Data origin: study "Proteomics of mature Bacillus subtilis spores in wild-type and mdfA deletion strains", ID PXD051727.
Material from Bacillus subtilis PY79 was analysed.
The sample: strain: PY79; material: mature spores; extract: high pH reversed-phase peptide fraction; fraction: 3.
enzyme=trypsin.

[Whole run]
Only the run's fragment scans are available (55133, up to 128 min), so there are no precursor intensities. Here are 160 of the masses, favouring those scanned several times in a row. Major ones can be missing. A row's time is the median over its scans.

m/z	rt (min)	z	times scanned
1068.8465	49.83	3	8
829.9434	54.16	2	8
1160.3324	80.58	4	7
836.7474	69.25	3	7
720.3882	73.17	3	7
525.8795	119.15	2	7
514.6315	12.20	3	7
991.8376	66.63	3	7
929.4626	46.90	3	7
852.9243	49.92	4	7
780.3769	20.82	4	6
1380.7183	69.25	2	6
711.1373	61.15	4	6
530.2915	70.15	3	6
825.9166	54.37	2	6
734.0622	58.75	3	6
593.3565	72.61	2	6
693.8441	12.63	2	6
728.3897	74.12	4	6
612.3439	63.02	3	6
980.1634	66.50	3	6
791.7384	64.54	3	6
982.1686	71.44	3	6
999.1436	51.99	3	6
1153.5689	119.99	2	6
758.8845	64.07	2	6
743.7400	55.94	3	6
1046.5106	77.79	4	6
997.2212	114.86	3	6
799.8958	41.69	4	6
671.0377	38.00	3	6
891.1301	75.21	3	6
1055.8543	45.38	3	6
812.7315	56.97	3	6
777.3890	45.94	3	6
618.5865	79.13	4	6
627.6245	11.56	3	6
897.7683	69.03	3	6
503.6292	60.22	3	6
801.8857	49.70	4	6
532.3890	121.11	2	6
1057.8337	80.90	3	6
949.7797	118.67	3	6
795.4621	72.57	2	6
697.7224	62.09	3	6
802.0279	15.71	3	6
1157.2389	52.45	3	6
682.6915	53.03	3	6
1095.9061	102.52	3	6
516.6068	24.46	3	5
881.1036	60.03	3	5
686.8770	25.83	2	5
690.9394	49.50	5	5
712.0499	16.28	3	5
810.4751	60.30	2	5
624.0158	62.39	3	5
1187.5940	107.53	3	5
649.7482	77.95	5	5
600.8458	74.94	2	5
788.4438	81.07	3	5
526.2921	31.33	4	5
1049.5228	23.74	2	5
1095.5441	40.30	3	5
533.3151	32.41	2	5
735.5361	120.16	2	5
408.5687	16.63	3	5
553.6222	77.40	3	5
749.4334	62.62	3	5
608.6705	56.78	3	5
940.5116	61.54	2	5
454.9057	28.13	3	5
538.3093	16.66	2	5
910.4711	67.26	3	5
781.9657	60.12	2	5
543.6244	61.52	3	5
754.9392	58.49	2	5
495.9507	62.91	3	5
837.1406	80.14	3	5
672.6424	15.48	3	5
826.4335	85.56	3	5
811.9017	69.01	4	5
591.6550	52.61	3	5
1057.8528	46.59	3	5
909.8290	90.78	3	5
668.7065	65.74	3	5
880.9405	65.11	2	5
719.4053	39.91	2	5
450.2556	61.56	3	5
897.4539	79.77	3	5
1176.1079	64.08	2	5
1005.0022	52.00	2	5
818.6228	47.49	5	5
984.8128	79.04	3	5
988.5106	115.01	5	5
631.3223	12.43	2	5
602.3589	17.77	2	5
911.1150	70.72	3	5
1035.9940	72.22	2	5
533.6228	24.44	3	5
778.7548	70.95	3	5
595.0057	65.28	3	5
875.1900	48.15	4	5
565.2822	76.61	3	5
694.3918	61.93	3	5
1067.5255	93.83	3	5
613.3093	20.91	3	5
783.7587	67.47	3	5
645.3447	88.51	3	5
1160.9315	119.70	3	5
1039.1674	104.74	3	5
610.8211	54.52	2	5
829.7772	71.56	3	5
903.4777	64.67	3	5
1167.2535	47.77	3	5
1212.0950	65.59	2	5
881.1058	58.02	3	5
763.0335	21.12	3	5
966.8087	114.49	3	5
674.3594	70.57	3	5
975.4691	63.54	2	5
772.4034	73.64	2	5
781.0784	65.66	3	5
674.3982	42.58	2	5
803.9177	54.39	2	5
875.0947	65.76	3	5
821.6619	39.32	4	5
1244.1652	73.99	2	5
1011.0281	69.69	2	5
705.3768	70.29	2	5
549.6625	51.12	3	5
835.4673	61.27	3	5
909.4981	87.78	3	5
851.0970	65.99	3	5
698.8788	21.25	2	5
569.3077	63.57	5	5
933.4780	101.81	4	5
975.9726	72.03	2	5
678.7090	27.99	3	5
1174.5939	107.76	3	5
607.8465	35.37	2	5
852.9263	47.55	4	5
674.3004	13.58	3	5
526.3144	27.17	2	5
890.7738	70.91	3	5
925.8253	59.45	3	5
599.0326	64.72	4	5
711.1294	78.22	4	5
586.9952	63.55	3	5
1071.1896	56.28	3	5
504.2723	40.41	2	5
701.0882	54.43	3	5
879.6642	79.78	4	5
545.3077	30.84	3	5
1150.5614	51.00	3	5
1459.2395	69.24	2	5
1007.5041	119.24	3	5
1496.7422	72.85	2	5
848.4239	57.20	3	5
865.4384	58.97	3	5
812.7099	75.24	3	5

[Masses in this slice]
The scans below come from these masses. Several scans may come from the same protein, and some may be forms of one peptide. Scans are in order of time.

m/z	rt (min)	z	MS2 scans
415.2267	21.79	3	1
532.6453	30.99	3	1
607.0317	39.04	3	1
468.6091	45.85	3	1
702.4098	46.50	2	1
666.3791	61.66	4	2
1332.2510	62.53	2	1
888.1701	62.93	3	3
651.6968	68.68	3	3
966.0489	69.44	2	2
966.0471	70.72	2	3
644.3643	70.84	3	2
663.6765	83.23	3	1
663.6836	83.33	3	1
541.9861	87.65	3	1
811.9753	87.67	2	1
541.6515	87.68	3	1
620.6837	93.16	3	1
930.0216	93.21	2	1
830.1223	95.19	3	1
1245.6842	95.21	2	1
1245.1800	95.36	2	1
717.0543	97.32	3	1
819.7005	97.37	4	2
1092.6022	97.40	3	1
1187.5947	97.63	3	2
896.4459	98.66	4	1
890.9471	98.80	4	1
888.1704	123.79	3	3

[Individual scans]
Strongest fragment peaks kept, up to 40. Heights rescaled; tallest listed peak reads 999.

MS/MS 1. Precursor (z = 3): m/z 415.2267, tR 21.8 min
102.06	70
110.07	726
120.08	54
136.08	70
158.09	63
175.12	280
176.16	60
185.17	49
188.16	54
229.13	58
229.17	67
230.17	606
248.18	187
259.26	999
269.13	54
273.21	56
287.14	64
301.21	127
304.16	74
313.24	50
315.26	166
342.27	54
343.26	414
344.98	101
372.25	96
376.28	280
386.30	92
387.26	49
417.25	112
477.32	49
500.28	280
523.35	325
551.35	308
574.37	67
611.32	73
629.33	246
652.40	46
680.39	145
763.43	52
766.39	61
Putative IDs:
#1 (+229.16)-IAHEM(+15.99)IER - 99%
Fragment matches: y1 (175.12); y2 (304.16); y3 (417.25); b1 (343.26); b3 (551.35); b4 (680.39); y1-NH3 (158.09); y2-NH3 (287.14); y4-CH4SO (500.28); y5-CH4SO (629.33); y6-CH4SO (766.39); b5-CH4SO (763.43); a1 (315.26); a2 (386.30); a3 (523.35); a4 (652.40); immonium E (102.06); immonium H (110.07); intact tag (230.17)

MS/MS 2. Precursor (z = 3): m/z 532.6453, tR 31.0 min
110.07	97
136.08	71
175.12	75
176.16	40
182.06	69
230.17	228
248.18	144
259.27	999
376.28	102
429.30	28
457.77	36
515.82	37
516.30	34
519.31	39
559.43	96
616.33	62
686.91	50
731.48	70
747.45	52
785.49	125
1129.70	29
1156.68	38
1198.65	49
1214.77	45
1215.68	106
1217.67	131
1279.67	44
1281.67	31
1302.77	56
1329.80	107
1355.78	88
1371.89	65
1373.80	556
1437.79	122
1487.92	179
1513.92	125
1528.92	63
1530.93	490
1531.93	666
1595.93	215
Putative IDs: unknown

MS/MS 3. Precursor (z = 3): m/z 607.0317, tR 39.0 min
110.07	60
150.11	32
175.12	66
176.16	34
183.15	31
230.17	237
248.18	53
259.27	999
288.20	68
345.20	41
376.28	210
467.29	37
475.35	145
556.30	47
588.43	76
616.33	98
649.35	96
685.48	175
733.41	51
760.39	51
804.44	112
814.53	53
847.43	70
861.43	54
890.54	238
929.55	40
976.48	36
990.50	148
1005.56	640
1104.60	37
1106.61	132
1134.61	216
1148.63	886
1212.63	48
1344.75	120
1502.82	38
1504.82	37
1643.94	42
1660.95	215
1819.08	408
Putative IDs:
#1 (+229.16)-K(+229.16)TSN(+0.98)DEPLVK(+229.16) - 95%
Fragment matches: y1 (376.28); y2 (475.35); y3 (588.43); y4 (685.48); y5 (814.53); y6 (929.55); b4 (890.54); b5 (1005.56); b6 (1134.61); b7(2+) (616.33); b8 (1344.75); a6 (1106.61); p (1819.08); intact tag (230.17)

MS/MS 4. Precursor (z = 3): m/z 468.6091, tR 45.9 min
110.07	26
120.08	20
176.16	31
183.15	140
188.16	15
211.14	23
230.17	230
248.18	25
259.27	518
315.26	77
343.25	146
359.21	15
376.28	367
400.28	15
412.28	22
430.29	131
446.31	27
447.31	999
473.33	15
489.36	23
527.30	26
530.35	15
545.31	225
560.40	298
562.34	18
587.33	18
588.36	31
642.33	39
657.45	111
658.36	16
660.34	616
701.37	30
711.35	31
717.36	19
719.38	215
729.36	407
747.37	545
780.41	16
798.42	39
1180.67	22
Putative IDs:
#1 (+229.16)-ISN(+0.98)DSPIAK(+229.16) - 99%
Fragment matches: y1 (376.28); y2 (447.31); y3 (560.40); y4 (657.45); b1 (343.25); b2 (430.29); b3 (545.31); b4 (660.34); b5 (747.37); b2-H2O (412.28); b3-H2O (527.30); b4-H2O (642.33); b5-H2O (729.36); a1 (315.26); a5 (719.38); PI-CO internal (183.15); PI internal (211.14); intact tag (230.17)

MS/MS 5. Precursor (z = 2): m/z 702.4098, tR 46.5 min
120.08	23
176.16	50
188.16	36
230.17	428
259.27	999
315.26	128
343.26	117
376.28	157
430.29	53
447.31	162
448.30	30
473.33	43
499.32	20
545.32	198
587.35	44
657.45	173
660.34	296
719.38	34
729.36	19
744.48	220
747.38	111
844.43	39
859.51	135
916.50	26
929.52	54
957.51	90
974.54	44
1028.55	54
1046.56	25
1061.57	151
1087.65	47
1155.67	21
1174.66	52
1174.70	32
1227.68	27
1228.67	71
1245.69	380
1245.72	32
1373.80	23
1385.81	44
Same neutral mass as scan 4, at another charge. The peaks in common include that scan's b1, b2, b3, b4, b5, y1, y2 and y4.
Putative IDs:
#1 (+229.16)-ISN(+0.98)DSPIAK(+229.16) - 99%
Fragment matches: y1 (376.28); y2 (447.31); y4 (657.45); y5 (744.48); y6 (859.51); y7 (974.54); y8 (1061.57); b1 (343.26); b2 (430.29); b3 (545.32); b4 (660.34); b5 (747.38); b6 (844.43); b7 (957.51); b8 (1028.55); b5-H2O (729.36); a1 (315.26); a5 (719.38); a7 (929.52); intact tag (230.17)

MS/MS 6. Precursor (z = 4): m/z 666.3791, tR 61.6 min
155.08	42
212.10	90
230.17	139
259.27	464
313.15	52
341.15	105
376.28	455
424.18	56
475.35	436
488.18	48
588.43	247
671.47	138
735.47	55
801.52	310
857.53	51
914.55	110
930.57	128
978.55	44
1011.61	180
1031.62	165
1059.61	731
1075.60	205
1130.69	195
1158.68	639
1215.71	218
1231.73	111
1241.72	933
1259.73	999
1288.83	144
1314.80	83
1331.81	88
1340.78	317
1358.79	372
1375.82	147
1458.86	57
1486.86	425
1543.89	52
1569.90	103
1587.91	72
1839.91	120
Putative IDs:
#1 (+229.16)-K(+229.16)VDEEVTVQTPGGEM(+15.99)LVK(+229.16) - 99%
Fragment matches: y1 (376.28); y2 (475.35); y3 (588.43); y4 (735.47); y7 (978.55); y8 (1075.60); b3 (801.52); b4 (930.57); b5 (1059.61); b6 (1158.68); b7 (1259.73); b8 (1358.79); b9 (1486.86); b10 (1587.91); y4-CH4SO (671.47); y6-CH4SO (857.53); y7-CH4SO (914.55); y8-CH4SO (1011.61); b7-H2O (1241.72); b8-H2O (1340.78); b10-H2O (1569.90); a5 (1031.62); a7 (1231.73); a9 (1458.86); PG internal (155.08); PGG internal (212.10); TPGG internal (313.15); PGGE internal (341.15); PGGEM(+15.99) internal (488.18); intact tag (230.17)

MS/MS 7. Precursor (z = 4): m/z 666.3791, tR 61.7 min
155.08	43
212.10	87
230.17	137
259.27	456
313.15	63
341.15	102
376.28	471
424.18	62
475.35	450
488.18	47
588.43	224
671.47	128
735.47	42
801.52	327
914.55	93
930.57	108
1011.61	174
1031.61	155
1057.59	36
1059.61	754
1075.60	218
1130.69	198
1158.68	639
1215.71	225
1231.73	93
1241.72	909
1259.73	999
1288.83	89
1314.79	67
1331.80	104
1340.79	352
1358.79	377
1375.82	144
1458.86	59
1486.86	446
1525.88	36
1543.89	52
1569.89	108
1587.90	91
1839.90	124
The same precursor as scan 6 and at about the same time. Shared peaks include that scan's b8, b9, b10, y1, y2, y3, y4 and y8.
Putative IDs:
#1 (+229.16)-K(+229.16)VDEEVTVQTPGGEM(+15.99)LVK(+229.16) - 99%
Fragment matches: y1 (376.28); y2 (475.35); y3 (588.43); y4 (735.47); y8 (1075.60); b3 (801.52); b4 (930.57); b5 (1059.61); b6 (1158.68); b7 (1259.73); b8 (1358.79); b9 (1486.86); b10 (1587.90); y4-CH4SO (671.47); y7-CH4SO (914.55); y8-CH4SO (1011.61); y8-H2O (1057.59); b7-H2O (1241.72); b8-H2O (1340.79); b10-H2O (1569.89); a5 (1031.61); a6 (1130.69); a7 (1231.73); a9 (1458.86); PG internal (155.08); PGG internal (212.10); TPGG internal (313.15); PGGE internal (341.15); PGGEM(+15.99) internal (488.18); intact tag (230.17)

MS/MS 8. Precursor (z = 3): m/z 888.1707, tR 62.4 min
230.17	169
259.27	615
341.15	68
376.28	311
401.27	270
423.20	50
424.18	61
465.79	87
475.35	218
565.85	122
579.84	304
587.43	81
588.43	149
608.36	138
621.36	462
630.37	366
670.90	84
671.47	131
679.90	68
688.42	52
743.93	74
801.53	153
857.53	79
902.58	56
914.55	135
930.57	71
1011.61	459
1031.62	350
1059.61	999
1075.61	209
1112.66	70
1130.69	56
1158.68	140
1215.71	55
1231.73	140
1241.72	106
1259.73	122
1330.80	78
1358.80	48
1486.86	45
The same neutral mass as scan 6, in a different charge state. Shared peaks include that scan's b6, b7, b8, b9, y1, y2, y3 and y8.
Putative IDs:
#1 (+229.16)-K(+229.16)VDEEVTVQTPGGEM(+15.99)LVK(+229.16) - 99%
Fragment matches: y1 (376.28); y2 (475.35); y3 (588.43); y8 (1075.61); b1 (587.43); b3 (801.53); b3(2+) (401.27); b4 (930.57); b4(2+) (465.79); b5 (1059.61); b6 (1158.68); b6(2+) (579.84); b7 (1259.73); b7(2+) (630.37); b8 (1358.80); b8(2+) (679.90); b9 (1486.86); b9(2+) (743.93); y4-CH4SO (671.47); y6-CH4SO (857.53); y7-CH4SO (914.55); y8-CH4SO (1011.61); y9-CH4SO (1112.66); b7-H2O (1241.72); b7-H2O(2+) (621.36); b8-H2O(2+) (670.90); a4 (902.58); a5 (1031.62); a6 (1130.69); a7 (1231.73); a8 (1330.80); PGGE internal (341.15); intact tag (230.17)

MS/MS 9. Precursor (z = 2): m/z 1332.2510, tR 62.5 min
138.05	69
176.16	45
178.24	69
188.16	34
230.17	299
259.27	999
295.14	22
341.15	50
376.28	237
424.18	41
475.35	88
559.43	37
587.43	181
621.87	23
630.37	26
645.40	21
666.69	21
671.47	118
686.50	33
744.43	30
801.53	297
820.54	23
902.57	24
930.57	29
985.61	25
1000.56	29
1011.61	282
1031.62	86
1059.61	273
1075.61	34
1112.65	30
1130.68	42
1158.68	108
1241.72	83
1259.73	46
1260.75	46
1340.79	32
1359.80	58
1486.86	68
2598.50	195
Putative IDs:
#1 (+229.16)-K(+229.16)VDEEVTVQTPGGEM(+15.99)LVK(+229.16) with an M+1 precursor - 95%
Fragment matches: y1 (376.28); y2 (475.35); y8 (1075.61); b1 (587.43); b2 (686.50); b3 (801.53); b4 (930.57); b5 (1059.61); b6 (1158.68); b7 (1259.73); b9 (1486.86); y4-CH4SO (671.47); y8-CH4SO (1011.61); y9-CH4SO (1112.65); b7-H2O (1241.72); b8-H2O (1340.79); a1 (559.43); a4 (902.57); a5 (1031.62); PGGE internal (341.15); intact tag (230.17); b7 isotope (1260.75)

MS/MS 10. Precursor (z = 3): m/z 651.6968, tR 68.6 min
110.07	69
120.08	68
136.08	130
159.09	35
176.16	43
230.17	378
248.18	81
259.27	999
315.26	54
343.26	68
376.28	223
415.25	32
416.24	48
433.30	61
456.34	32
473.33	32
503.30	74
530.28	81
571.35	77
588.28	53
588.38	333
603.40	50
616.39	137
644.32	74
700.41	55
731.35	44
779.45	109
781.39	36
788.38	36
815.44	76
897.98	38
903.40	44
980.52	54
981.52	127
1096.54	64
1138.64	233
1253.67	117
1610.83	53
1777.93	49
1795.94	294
Putative IDs: no reliable match

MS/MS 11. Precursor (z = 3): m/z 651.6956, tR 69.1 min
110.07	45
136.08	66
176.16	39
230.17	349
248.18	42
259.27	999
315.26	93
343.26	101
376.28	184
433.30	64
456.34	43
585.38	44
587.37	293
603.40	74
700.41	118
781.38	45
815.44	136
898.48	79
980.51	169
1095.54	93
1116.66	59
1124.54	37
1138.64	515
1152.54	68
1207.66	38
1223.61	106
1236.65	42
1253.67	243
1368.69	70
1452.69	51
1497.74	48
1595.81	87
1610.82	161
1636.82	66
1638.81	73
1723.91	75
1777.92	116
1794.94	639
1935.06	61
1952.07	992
Putative IDs:
#1 (+229.16)-IIEDDGGSNVVGLGK(+229.16) and a sodium ion in place of a proton (+21.982 Da), position not fixed by the fragments - 90%
Fragment matches: y1 (376.28); y2 (433.30); y4 (603.40); y10 (1116.66); y11 (1253.67); y12 (1368.69); y13 (1497.74); y14 (1610.82); b1 (343.26); b2 (456.34); b3 (585.38); b4 (700.41); b9 (1152.54); y11-NH3 (1236.65); a1 (315.26); a9 (1124.54); intact tag (230.17)

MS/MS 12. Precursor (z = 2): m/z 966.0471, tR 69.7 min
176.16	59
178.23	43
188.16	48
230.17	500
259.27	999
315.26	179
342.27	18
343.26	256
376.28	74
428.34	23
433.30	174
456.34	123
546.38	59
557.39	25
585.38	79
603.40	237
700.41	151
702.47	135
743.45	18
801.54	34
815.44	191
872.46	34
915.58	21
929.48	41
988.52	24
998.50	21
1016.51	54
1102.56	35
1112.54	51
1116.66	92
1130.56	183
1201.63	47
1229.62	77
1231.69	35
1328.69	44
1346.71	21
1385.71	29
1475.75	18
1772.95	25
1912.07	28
Against scan 11, this peptide measures about 21.99 Da lighter. Shared peaks include scan 11's b1, b2, b3, b4, y1, y2, y4 and y10. Moved by the same mass: that scan's b9 to 1130.56, y11 to 1231.69, y12 to 1346.71, y13 to 1475.75.
Putative IDs:
#1 (+229.16)-IIEDDGGSNVVGLGK(+229.16) - 99%
Fragment matches: y1 (376.28); y2 (433.30); y3 (546.38); y4 (603.40); y5 (702.47); y6 (801.54); y7 (915.58); y10 (1116.66); y11 (1231.69); y12 (1346.71); y13 (1475.75); b1 (343.26); b2 (456.34); b3 (585.38); b4 (700.41); b5 (815.44); b6 (872.46); b7 (929.48); b8 (1016.51); b9 (1130.56); b10 (1229.62); b11 (1328.69); b12 (1385.71); b8-H2O (998.50); b9-H2O (1112.54); a1 (315.26); a2 (428.34); a3 (557.39); a8 (988.52); a9 (1102.56); a10 (1201.63); intact tag (230.17)

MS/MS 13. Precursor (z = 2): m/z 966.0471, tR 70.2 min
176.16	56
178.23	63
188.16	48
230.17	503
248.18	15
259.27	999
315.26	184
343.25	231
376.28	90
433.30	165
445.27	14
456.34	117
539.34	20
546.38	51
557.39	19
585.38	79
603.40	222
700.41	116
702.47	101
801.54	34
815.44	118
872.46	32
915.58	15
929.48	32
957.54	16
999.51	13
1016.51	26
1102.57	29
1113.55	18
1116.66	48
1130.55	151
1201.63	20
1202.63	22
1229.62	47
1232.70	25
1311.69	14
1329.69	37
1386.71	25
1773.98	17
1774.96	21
The same precursor as scan 12. Recurring here: scan 12's y1, y2, y3, y4, y5, y6, y7 and y10.
Putative IDs:
#1 (+229.16)-IIEDDGGSNVVGLGK(+229.16) - 99%
Fragment matches: y1 (376.28); y2 (433.30); y3 (546.38); y4 (603.40); y5 (702.47); y6 (801.54); y7 (915.58); y10 (1116.66); b1 (343.25); b2 (456.34); b3 (585.38); b4 (700.41); b5 (815.44); b6 (872.46); b7 (929.48); b8 (1016.51); b9 (1130.55); b10 (1229.62); y12-NH3 (1329.69); a1 (315.26); a3 (557.39); a9 (1102.57); a10 (1201.63); p-NH3(2+) (957.54); intact tag (230.17); a10 isotope (1202.63)

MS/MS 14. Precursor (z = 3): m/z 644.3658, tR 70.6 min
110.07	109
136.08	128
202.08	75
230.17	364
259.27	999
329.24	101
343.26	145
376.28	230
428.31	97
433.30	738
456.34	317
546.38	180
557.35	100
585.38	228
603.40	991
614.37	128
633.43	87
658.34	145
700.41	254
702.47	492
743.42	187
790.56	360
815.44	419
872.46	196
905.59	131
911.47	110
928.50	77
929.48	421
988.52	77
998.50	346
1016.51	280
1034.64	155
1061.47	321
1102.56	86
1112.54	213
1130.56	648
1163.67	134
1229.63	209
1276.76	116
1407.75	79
Same neutral mass as scan 12, in a different charge state. Recurring here: that scan's b8, b9, b10, y1, y2, y3, y4 and y5.
Putative IDs:
#1 (+229.16)-IIEDDGGSNVVGLGK(+229.16) - 99%
Fragment matches: y1 (376.28); y2 (433.30); y3 (546.38); y4 (603.40); y5 (702.47); b1 (343.26); b2 (456.34); b3 (585.38); b4 (700.41); b5 (815.44); b6 (872.46); b7 (929.48); b8 (1016.51); b9 (1130.56); b10 (1229.63); b7-H2O (911.47); b8-H2O (998.50); b9-H2O (1112.54); a8 (988.52); a9 (1102.56); SN internal (202.08); intact tag (230.17)

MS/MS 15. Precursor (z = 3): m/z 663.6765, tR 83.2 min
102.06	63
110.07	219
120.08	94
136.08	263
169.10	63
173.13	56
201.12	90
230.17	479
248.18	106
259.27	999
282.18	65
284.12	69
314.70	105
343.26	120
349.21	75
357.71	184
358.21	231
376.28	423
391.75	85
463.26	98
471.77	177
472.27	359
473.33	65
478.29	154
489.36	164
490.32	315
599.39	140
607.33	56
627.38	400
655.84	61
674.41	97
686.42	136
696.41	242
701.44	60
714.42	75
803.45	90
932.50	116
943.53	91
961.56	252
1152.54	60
Putative IDs:
#1 (+229.16)-TFPVEEYEEM(+15.99)LK(+229.16) - 90%
Fragment matches: y1 (376.28); y2 (489.36); b2 (478.29); b4 (674.41); b5 (803.45); b6 (932.50); y4-CH4SO (701.44); immonium E (102.06); immonium F (120.08); immonium Y (136.08); intact tag (230.17)

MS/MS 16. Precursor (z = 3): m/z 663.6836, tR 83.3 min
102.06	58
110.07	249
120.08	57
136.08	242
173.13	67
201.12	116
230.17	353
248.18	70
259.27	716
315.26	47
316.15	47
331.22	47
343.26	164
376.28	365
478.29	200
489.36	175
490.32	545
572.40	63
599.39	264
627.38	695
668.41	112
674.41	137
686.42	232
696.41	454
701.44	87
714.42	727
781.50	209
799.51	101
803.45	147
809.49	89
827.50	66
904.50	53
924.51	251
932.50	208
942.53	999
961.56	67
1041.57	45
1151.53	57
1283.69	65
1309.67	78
The same precursor as scan 15 and at about the same time. The peaks in common include that scan's b2, b4, b5, b6, y1 and y2.
Putative IDs:
#1 (+229.16)-TFPVEEYEEM(+15.99)LK(+229.16) - 99%
Fragment matches: y1 (376.28); y2 (489.36); b1 (331.22); b2 (478.29); b4 (674.41); b5 (803.45); b6 (932.50); y3-CH4SO (572.40); y4-CH4SO (701.44); a6 (904.50); immonium E (102.06); immonium F (120.08); immonium Y (136.08); intact tag (230.17)

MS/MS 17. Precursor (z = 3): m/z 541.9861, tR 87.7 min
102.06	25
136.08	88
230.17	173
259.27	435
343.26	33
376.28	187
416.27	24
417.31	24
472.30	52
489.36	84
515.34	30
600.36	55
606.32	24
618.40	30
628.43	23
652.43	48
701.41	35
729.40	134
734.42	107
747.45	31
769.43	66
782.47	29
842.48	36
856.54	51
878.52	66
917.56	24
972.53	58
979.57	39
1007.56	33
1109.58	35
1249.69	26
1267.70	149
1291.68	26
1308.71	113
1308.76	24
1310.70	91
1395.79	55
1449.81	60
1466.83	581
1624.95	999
Putative IDs:
#1 (+229.16)-LEQELEYLK(+229.16) with an M+1 precursor - 99%
Fragment matches: y1 (376.28); y2 (489.36); y3 (652.43); b1 (343.26); b2 (472.30); b3 (600.36); b4 (729.40); b5 (842.48); a4 (701.41); immonium E (102.06); immonium Y (136.08); intact tag (230.17)

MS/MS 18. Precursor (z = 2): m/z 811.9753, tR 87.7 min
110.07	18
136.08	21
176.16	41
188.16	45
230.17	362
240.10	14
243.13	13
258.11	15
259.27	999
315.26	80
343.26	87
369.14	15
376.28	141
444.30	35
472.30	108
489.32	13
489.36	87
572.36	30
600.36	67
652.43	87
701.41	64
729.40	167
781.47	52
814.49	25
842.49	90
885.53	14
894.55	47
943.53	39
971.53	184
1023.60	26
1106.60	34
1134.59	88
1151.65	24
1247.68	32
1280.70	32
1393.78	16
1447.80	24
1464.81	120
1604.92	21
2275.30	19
Putative IDs:
#1 (+229.16)-LEQELEYLK(+229.16) - 99%
Fragment matches: y1 (376.28); y2 (489.36); y3 (652.43); y4 (781.47); y5 (894.55); y6 (1023.60); y7 (1151.65); y8 (1280.70); b1 (343.26); b2 (472.30); b3 (600.36); b4 (729.40); b5 (842.49); b6 (971.53); b7 (1134.59); b8 (1247.68); a1 (315.26); a2 (444.30); a3 (572.36); a4 (701.41); a5 (814.49); a6 (943.53); a7 (1106.60); EQ-H2O internal (240.10); EL internal (243.13); EQ internal (258.11); immonium Y (136.08); intact tag (230.17)

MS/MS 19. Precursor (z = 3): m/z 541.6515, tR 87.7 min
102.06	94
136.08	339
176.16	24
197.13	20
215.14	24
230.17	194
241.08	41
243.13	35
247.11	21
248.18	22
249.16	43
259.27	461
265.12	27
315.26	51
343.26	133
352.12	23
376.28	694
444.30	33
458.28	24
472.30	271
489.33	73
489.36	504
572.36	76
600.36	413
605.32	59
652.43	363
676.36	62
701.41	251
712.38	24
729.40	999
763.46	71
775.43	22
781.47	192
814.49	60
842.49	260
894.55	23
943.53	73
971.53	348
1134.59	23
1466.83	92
The same neutral mass as scan 18, in a different charge state and at about the same time. Recurring here: scan 18's b5, b6, b7, y1, y2, y3, y4 and y5.
Putative IDs:
#1 (+229.16)-LEQELEYLK(+229.16) - 99%
Fragment matches: y1 (376.28); y2 (489.36); y3 (652.43); y4 (781.47); y5 (894.55); b1 (343.26); b2 (472.30); b3 (600.36); b4 (729.40); b5 (842.49); b6 (971.53); b7 (1134.59); y4-H2O (763.46); b4-NH3 (712.38); a1 (315.26); a2 (444.30); a3 (572.36); a4 (701.41); a5 (814.49); a6 (943.53); EL-CO internal (215.14); EL internal (243.13); immonium E (102.06); immonium Y (136.08); intact tag (230.17)

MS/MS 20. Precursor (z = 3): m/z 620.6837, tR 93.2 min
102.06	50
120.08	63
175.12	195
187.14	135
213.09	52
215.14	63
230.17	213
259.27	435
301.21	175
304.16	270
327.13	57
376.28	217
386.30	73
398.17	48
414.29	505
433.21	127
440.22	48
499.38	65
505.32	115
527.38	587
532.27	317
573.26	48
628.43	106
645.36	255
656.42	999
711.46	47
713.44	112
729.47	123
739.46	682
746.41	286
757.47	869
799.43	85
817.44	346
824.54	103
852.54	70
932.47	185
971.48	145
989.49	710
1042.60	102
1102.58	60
Putative IDs:
#1 (+229.16)-ALLETIGDATLVEER with an M+1 precursor - 99%
Fragment matches: y1 (175.12); y2 (304.16); y3 (433.21); y4 (532.27); y5 (645.36); y6 (746.41); y7 (817.44); y8 (932.47); y9 (989.49); y10 (1102.58); b1 (301.21); b2 (414.29); b3 (527.38); b4 (656.42); b5 (757.47); b8 (1042.60); y7-H2O (799.43); y9-H2O (971.48); b5-H2O (739.46); b6-H2O (852.54); a2 (386.30); a3 (499.38); a4 (628.43); a5 (729.47); TI-CO internal (187.14); TI internal (215.14); immonium E (102.06); intact tag (230.17)

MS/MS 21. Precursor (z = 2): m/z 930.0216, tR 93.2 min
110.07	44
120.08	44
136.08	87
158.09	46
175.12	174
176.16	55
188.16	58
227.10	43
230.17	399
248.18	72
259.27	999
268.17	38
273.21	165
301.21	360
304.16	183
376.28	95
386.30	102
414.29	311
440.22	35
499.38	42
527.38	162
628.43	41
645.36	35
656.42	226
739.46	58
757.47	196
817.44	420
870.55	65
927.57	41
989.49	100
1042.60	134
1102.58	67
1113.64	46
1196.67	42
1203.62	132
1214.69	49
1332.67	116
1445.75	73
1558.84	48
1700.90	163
Putative IDs:
#1 (+229.16)-ALLETIGDATLVEER - 99%
Fragment matches: y1 (175.12); y2 (304.16); y5 (645.36); y7 (817.44); y9 (989.49); y10 (1102.58); y11 (1203.62); y12 (1332.67); y13 (1445.75); y14 (1558.84); b1 (301.21); b2 (414.29); b3 (527.38); b4 (656.42); b5 (757.47); b6 (870.55); b7 (927.57); b8 (1042.60); b9 (1113.64); b10 (1214.69); y1-NH3 (158.09); b5-H2O (739.46); b10-H2O (1196.67); a1 (273.21); a2 (386.30); a3 (499.38); a4 (628.43); intact tag (230.17)

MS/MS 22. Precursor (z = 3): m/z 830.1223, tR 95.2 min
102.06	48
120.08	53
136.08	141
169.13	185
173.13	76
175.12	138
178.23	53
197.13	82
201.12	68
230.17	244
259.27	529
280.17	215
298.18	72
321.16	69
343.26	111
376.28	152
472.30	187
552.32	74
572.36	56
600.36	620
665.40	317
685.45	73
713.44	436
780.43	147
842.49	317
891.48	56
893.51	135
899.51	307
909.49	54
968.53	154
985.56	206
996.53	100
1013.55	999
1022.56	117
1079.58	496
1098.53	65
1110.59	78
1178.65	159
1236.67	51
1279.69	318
Putative IDs:
#1 (+229.16)-IEQIEGNPVTVGEIDITLYR - 99%
Fragment matches: y1 (175.12); y4 (552.32); y5 (665.40); y6 (780.43); y7 (893.51); y8 (1022.56); y9 (1079.58); y10 (1178.65); y11 (1279.69); b1 (343.26); b2 (472.30); b3 (600.36); b4 (713.44); b5 (842.49); b6 (899.51); b7 (1013.55); y2-NH3 (321.16); b7-NH3 (996.53); a3 (572.36); a4 (685.45); a7 (985.56); PV-CO internal (169.13); VT-CO internal (173.13); PV internal (197.13); VT internal (201.12); PVT-H2O internal (280.17); PVT internal (298.18); immonium E (102.06); immonium Y (136.08); intact tag (230.17)

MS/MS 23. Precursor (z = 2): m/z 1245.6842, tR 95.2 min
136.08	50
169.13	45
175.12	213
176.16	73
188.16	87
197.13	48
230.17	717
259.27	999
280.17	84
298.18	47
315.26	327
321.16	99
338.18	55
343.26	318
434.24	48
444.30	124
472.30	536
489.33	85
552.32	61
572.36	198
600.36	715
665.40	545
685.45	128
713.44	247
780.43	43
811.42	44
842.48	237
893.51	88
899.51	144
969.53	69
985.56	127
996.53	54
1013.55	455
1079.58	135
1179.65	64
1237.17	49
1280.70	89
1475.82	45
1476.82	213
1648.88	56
Putative IDs:
#1 (+229.16)-IEQIEGNPVTVGEIDITLYR with an M+2 precursor - 99%
Fragment matches: y1 (175.12); y2 (338.18); y4 (552.32); y5 (665.40); y6 (780.43); y7 (893.51); y9 (1079.58); y13 (1475.82); b1 (343.26); b2 (472.30); b3 (600.36); b4 (713.44); b5 (842.48); b6 (899.51); b7 (1013.55); y2-NH3 (321.16); y3-NH3 (434.24); b7-NH3 (996.53); a1 (315.26); a2 (444.30); a3 (572.36); a4 (685.45); a7 (985.56); PV-CO internal (169.13); PV internal (197.13); PVT-H2O internal (280.17); PVT internal (298.18); immonium Y (136.08); intact tag (230.17); y13 isotope (1476.82)

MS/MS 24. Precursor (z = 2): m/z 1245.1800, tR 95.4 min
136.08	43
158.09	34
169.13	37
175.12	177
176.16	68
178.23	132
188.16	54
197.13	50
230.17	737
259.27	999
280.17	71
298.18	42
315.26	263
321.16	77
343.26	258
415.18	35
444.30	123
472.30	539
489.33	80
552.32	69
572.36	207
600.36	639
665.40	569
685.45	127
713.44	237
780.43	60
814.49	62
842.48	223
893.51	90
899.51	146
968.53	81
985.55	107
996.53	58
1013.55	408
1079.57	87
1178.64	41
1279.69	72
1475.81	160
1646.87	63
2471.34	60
Putative IDs:
#1 (+229.16)-IEQIEGNPVTVGEIDITLYR with an M+1 precursor - 99%
Fragment matches: y1 (175.12); y4 (552.32); y5 (665.40); y6 (780.43); y7 (893.51); y9 (1079.57); y10 (1178.64); y11 (1279.69); y13 (1475.81); y15 (1646.87); b1 (343.26); b2 (472.30); b3 (600.36); b4 (713.44); b5 (842.48); b6 (899.51); b7 (1013.55); y1-NH3 (158.09); y2-NH3 (321.16); b7-NH3 (996.53); a1 (315.26); a2 (444.30); a3 (572.36); a4 (685.45); a5 (814.49); a7 (985.55); PV-CO internal (169.13); PV internal (197.13); PVT-H2O internal (280.17); PVT internal (298.18); GEID internal (415.18); immonium Y (136.08); intact tag (230.17)

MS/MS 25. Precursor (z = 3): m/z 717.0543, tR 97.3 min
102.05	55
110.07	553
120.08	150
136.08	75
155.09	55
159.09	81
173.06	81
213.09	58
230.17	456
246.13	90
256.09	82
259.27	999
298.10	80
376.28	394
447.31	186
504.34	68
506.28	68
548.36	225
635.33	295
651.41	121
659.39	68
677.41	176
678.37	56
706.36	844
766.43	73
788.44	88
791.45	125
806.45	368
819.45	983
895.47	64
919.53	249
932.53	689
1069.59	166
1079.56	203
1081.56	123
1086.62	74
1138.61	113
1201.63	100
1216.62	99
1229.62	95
Putative IDs:
#1 (+229.16)-FEEAIIHC(+57.02)IEETAK(+229.16) with an M+1 precursor - 99%
Fragment matches: y1 (376.28); y2 (447.31); y3 (548.36); y4 (677.41); y5 (806.45); y6 (919.53); y7 (1079.56); y8 (1216.62); b2 (506.28); b3 (635.33); b4 (706.36); b5 (819.45); b6 (932.53); b7 (1069.59); b8 (1229.62); y4-H2O (659.39); y5-H2O (788.44); a4 (678.37); a5 (791.45); a8 (1201.63); HC(+57.02) internal (298.10); immonium E (102.05); immonium H (110.07); immonium F (120.08); intact tag (230.17)

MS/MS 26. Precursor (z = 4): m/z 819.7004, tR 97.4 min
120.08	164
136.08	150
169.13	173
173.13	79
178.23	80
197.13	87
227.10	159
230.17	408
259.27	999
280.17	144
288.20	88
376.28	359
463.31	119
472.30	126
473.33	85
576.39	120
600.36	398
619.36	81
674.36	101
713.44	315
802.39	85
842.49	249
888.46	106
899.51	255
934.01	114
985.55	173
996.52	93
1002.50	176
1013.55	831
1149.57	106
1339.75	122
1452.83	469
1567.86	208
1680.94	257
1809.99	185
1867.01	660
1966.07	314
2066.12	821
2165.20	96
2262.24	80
Against scan 22, this peptide measures about 787.43 Da heavier. Recurring here: that scan's b2, b3, b4, b5, b6 and b7. Shifted by that mass: that scan's y4 to 1339.75 (y9 here), y5 to 1452.83 (y10 here), y6 to 1567.86 (y11 here), y7 to 1680.94 (y12 here), y8 to 1809.99 (y13 here).
Putative IDs:
#1 (+229.16)-IEQIEGNPVTVGEIDITLYRDDLSK(+229.16) - 99%
Fragment matches: y1 (376.28); y2 (463.31); y3 (576.39); y9 (1339.75); y10 (1452.83); y11 (1567.86); y12 (1680.94); y13 (1809.99); y14 (1867.01); y14(2+) (934.01); y15 (1966.07); b2 (472.30); b3 (600.36); b4 (713.44); b5 (842.49); b6 (899.51); b7 (1013.55); b7-NH3 (996.52); a7 (985.55); PV-CO internal (169.13); PV internal (197.13); immonium Y (136.08); intact tag (230.17)

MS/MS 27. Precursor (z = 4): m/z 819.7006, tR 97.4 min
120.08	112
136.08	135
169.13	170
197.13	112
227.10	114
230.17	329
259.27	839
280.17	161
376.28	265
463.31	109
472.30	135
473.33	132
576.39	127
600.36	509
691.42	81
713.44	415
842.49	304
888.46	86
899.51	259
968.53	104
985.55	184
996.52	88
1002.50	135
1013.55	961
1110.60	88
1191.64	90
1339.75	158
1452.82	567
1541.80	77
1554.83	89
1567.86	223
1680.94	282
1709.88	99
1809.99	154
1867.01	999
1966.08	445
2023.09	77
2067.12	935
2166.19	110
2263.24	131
Same precursor as scan 26 and at about the same time. The peaks in common include scan 26's y3, y9, y10, y11, y12, y13, y14 and y15.
Putative IDs:
#1 (+229.16)-IEQIEGNPVTVGEIDITLYRDDLSK(+229.16) - 99%
Fragment matches: y1 (376.28); y2 (463.31); y3 (576.39); y4 (691.42); y9 (1339.75); y10 (1452.82); y11 (1567.86); y12 (1680.94); y13 (1809.99); y14 (1867.01); y15 (1966.08); y16 (2067.12); y17 (2166.19); y18 (2263.24); b2 (472.30); b3 (600.36); b4 (713.44); b5 (842.49); b6 (899.51); b7 (1013.55); b8 (1110.60); b7-NH3 (996.52); a7 (985.55); PV-CO internal (169.13); PV internal (197.13); immonium Y (136.08); intact tag (230.17)

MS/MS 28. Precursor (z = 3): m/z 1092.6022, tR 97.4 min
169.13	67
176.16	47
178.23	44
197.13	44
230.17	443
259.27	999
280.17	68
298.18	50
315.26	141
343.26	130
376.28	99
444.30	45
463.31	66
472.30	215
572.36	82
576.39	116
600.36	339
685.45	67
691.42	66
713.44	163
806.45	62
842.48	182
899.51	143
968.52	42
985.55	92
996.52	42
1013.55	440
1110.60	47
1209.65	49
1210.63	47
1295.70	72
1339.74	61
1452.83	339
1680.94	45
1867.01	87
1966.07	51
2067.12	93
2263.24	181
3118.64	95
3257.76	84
Same neutral mass as scan 27, at another charge and at about the same time. Recurring here: scan 27's y4, y9, y10, y12, y14, y15, y16 and y18.
Putative IDs:
#1 (+229.16)-IEQIEGNPVTVGEIDITLYRDDLSK(+229.16) - 99%
Fragment matches: y1 (376.28); y2 (463.31); y3 (576.39); y4 (691.42); y5 (806.45); y9 (1339.74); y10 (1452.83); y12 (1680.94); y14 (1867.01); y15 (1966.07); y16 (2067.12); y18 (2263.24); b1 (343.26); b2 (472.30); b3 (600.36); b4 (713.44); b5 (842.48); b6 (899.51); b7 (1013.55); b8 (1110.60); b7-NH3 (996.52); a1 (315.26); a2 (444.30); a3 (572.36); a4 (685.45); a7 (985.55); PV-CO internal (169.13); PV internal (197.13); PVT-H2O internal (280.17); PVT internal (298.18); intact tag (230.17)

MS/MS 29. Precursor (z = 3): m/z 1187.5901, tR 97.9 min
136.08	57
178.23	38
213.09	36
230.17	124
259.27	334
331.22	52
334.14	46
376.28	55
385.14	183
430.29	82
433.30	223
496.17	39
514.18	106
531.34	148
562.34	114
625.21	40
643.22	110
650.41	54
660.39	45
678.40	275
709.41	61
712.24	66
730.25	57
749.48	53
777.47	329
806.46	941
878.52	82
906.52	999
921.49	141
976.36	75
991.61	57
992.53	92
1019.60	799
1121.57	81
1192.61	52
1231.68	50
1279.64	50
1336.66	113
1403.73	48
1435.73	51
Putative IDs:
#1 (+229.16)-TVTFVELPDGDEESYTIVGSAEADPFEGK(+229.16) - 99%
Fragment matches: y1 (376.28); y2 (433.30); y3 (562.34); y4 (709.41); y5 (806.46); y6 (921.49); y7 (992.53); y8 (1121.57); y9 (1192.61); y10 (1279.64); y11 (1336.66); y12 (1435.73); b1 (331.22); b2 (430.29); b3 (531.34); b4 (678.40); b5 (777.47); b6 (906.52); b7 (1019.60); b9 (1231.68); b11 (1403.73); b4-H2O (660.39); a4 (650.41); a5 (749.48); a6 (878.52); a7 (991.61); PD internal (213.09); FEG internal (334.14); PDGD internal (385.14); PDGDE internal (514.18); PDGDEE internal (643.22); immonium Y (136.08); intact tag (230.17)

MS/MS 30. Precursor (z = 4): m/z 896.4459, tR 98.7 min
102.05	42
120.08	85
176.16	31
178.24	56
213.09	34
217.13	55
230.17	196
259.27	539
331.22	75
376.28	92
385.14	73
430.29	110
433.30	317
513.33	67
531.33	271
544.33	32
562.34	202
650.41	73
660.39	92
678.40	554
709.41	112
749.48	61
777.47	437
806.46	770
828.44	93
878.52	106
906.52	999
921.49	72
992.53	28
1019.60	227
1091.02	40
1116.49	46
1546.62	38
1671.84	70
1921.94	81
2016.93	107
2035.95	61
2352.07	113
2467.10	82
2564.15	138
Relative to scan 29, this peptide measures about 22.01 Da heavier. Shared peaks include that scan's b7, y1, y2, y3, y4, y5, y6 and y7.
Putative IDs:
#1 (+229.16)-TVTFVELPDGDEESYTIVGSAEADPFEGK(+229.16) and a sodium ion in place of a proton (+21.982 Da), position not fixed by the fragments - 90%
Fragment matches: y1 (376.28); y2 (433.30); y3 (562.34); y4 (709.41); y5 (806.46); y6 (921.49); y7 (992.53); y14 (1671.84); y16 (1921.94); y20 (2352.07); y21 (2467.10); y22 (2564.15); b1 (331.22); b2 (430.29); b3 (531.33); b4 (678.40); b5 (777.47); b6 (906.52); b7 (1019.60); y3-H2O (544.33); b3-H2O (513.33); b4-H2O (660.39); a4 (650.41); a5 (749.48); a6 (878.52); PD internal (213.09); PDGD internal (385.14); immonium E (102.05); immonium F (120.08); intact tag (230.17)

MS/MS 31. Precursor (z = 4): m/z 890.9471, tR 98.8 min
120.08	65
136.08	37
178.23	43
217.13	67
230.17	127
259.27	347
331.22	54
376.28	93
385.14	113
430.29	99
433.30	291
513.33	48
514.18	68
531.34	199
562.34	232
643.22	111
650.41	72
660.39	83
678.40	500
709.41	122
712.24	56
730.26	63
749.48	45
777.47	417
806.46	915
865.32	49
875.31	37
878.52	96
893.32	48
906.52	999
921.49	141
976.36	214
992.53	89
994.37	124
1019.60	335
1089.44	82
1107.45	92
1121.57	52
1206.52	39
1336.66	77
The same neutral mass as scan 29, in a different charge state. Recurring here: scan 29's y2, y3, y4, y5, y6, y7, y8 and y11.
Putative IDs:
#1 (+229.16)-TVTFVELPDGDEESYTIVGSAEADPFEGK(+229.16) - 99%
Fragment matches: y1 (376.28); y2 (433.30); y3 (562.34); y4 (709.41); y5 (806.46); y6 (921.49); y7 (992.53); y8 (1121.57); y11 (1336.66); b1 (331.22); b2 (430.29); b3 (531.34); b4 (678.40); b5 (777.47); b6 (906.52); b7 (1019.60); b3-H2O (513.33); b4-H2O (660.39); a4 (650.41); a5 (749.48); a6 (878.52); PDGD internal (385.14); PDGDE internal (514.18); PDGDEE internal (643.22); immonium F (120.08); immonium Y (136.08); intact tag (230.17)

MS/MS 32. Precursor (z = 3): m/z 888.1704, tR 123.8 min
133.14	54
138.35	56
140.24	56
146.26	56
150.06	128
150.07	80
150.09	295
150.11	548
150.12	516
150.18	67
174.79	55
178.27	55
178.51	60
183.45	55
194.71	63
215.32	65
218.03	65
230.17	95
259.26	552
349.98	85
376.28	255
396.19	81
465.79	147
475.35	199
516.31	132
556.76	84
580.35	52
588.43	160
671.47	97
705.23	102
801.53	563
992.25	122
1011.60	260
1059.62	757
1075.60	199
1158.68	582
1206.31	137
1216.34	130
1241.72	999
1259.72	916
Same precursor as scan 8, but 61 min later. Recurring here: scan 8's b4(2+), b5, b6, b7, y1, y2, y3 and y8.
Putative IDs:
#1 (+229.16)-K(+229.16)VDEEVTVQTPGGEM(+15.99)LVK(+229.16) - 99%
Fragment matches: y1 (376.28); y2 (475.35); y3 (588.43); y8 (1075.60); b3 (801.53); b4(2+) (465.79); b5 (1059.62); b6 (1158.68); b7 (1259.72); y4-CH4SO (671.47); b7-H2O (1241.72); intact tag (230.17)

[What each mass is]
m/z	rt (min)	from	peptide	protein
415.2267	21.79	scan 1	(+229.16)-IAHEM(+15.99)IER	pyrR
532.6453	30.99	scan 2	unassigned	-
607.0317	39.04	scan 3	(+229.16)-K(+229.16)TSN(+0.98)DEPLVK(+229.16)	pyrR
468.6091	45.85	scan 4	(+229.16)-ISN(+0.98)DSPIAK(+229.16)	greA
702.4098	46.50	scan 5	(+229.16)-ISN(+0.98)DSPIAK(+229.16)	greA
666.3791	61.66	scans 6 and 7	(+229.16)-K(+229.16)VDEEVTVQTPGGEM(+15.99)LVK(+229.16)	greA
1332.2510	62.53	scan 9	(+229.16)-K(+229.16)VDEEVTVQTPGGEM(+15.99)LVK(+229.16) with an M+1 precursor	greA
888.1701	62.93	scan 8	(+229.16)-K(+229.16)VDEEVTVQTPGGEM(+15.99)LVK(+229.16)	greA
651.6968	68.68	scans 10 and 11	(+229.16)-IIEDDGGSNVVGLGK(+229.16) with a sodium ion in place of a proton (+21.982 Da); the site is not settled	greA
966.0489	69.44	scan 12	(+229.16)-IIEDDGGSNVVGLGK(+229.16)	greA
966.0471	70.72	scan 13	(+229.16)-IIEDDGGSNVVGLGK(+229.16)	greA
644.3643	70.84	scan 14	(+229.16)-IIEDDGGSNVVGLGK(+229.16)	greA
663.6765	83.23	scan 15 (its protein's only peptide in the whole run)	(+229.16)-TFPVEEYEEM(+15.99)LK(+229.16)	yqeM (rests on one peptide)
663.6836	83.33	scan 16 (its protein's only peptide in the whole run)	(+229.16)-TFPVEEYEEM(+15.99)LK(+229.16)	yqeM (rests on one peptide)
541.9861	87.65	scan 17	(+229.16)-LEQELEYLK(+229.16) with an M+1 precursor	greA
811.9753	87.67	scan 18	(+229.16)-LEQELEYLK(+229.16)	greA
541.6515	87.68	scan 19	(+229.16)-LEQELEYLK(+229.16)	greA
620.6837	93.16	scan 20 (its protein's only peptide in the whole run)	(+229.16)-ALLETIGDATLVEER with an M+1 precursor	proI (rests on one peptide)
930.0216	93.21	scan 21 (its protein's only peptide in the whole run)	(+229.16)-ALLETIGDATLVEER	proI (rests on one peptide)
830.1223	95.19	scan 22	(+229.16)-IEQIEGNPVTVGEIDITLYR	pyrR
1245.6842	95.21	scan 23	(+229.16)-IEQIEGNPVTVGEIDITLYR with an M+2 precursor	pyrR
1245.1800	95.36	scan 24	(+229.16)-IEQIEGNPVTVGEIDITLYR with an M+1 precursor	pyrR
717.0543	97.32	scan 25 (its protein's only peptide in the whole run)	(+229.16)-FEEAIIHC(+57.02)IEETAK(+229.16) with an M+1 precursor	proI (rests on one peptide)
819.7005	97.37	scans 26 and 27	(+229.16)-IEQIEGNPVTVGEIDITLYRDDLSK(+229.16)	pyrR
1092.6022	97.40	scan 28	(+229.16)-IEQIEGNPVTVGEIDITLYRDDLSK(+229.16)	pyrR
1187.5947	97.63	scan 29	(+229.16)-TVTFVELPDGDEESYTIVGSAEADPFEGK(+229.16)	greA
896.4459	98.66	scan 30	(+229.16)-TVTFVELPDGDEESYTIVGSAEADPFEGK(+229.16) with a sodium ion in place of a proton (+21.982 Da) (unlocalised)	greA
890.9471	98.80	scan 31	(+229.16)-TVTFVELPDGDEESYTIVGSAEADPFEGK(+229.16)	greA
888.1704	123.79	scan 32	(+229.16)-K(+229.16)VDEEVTVQTPGGEM(+15.99)LVK(+229.16)	greA

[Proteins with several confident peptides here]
- Scans 1, 3, 22, 23, 24, 26, 27 and 28: 4 peptides of Bifunctional protein PyrR (pyrR, P39765). These scans cover residues 20-27 and 54-88 of its 181 residues.
- Scans 4, 5, 6, 7, 8, 9, 11, 12, 13, 14, 17, 18, 19, 29, 30, 31 and 32: 5 peptides of Transcription elongation factor GreA (greA, P80240). These scans cover residues 17-25, 77-129 and 135-152 of its 157 residues.
- Scans 20, 21 and 25: 2 peptides of Pyrroline-5-carboxylate reductase 2 (proI, P54552). These scans cover residues 148-162 and 247-260 of its 278 residues.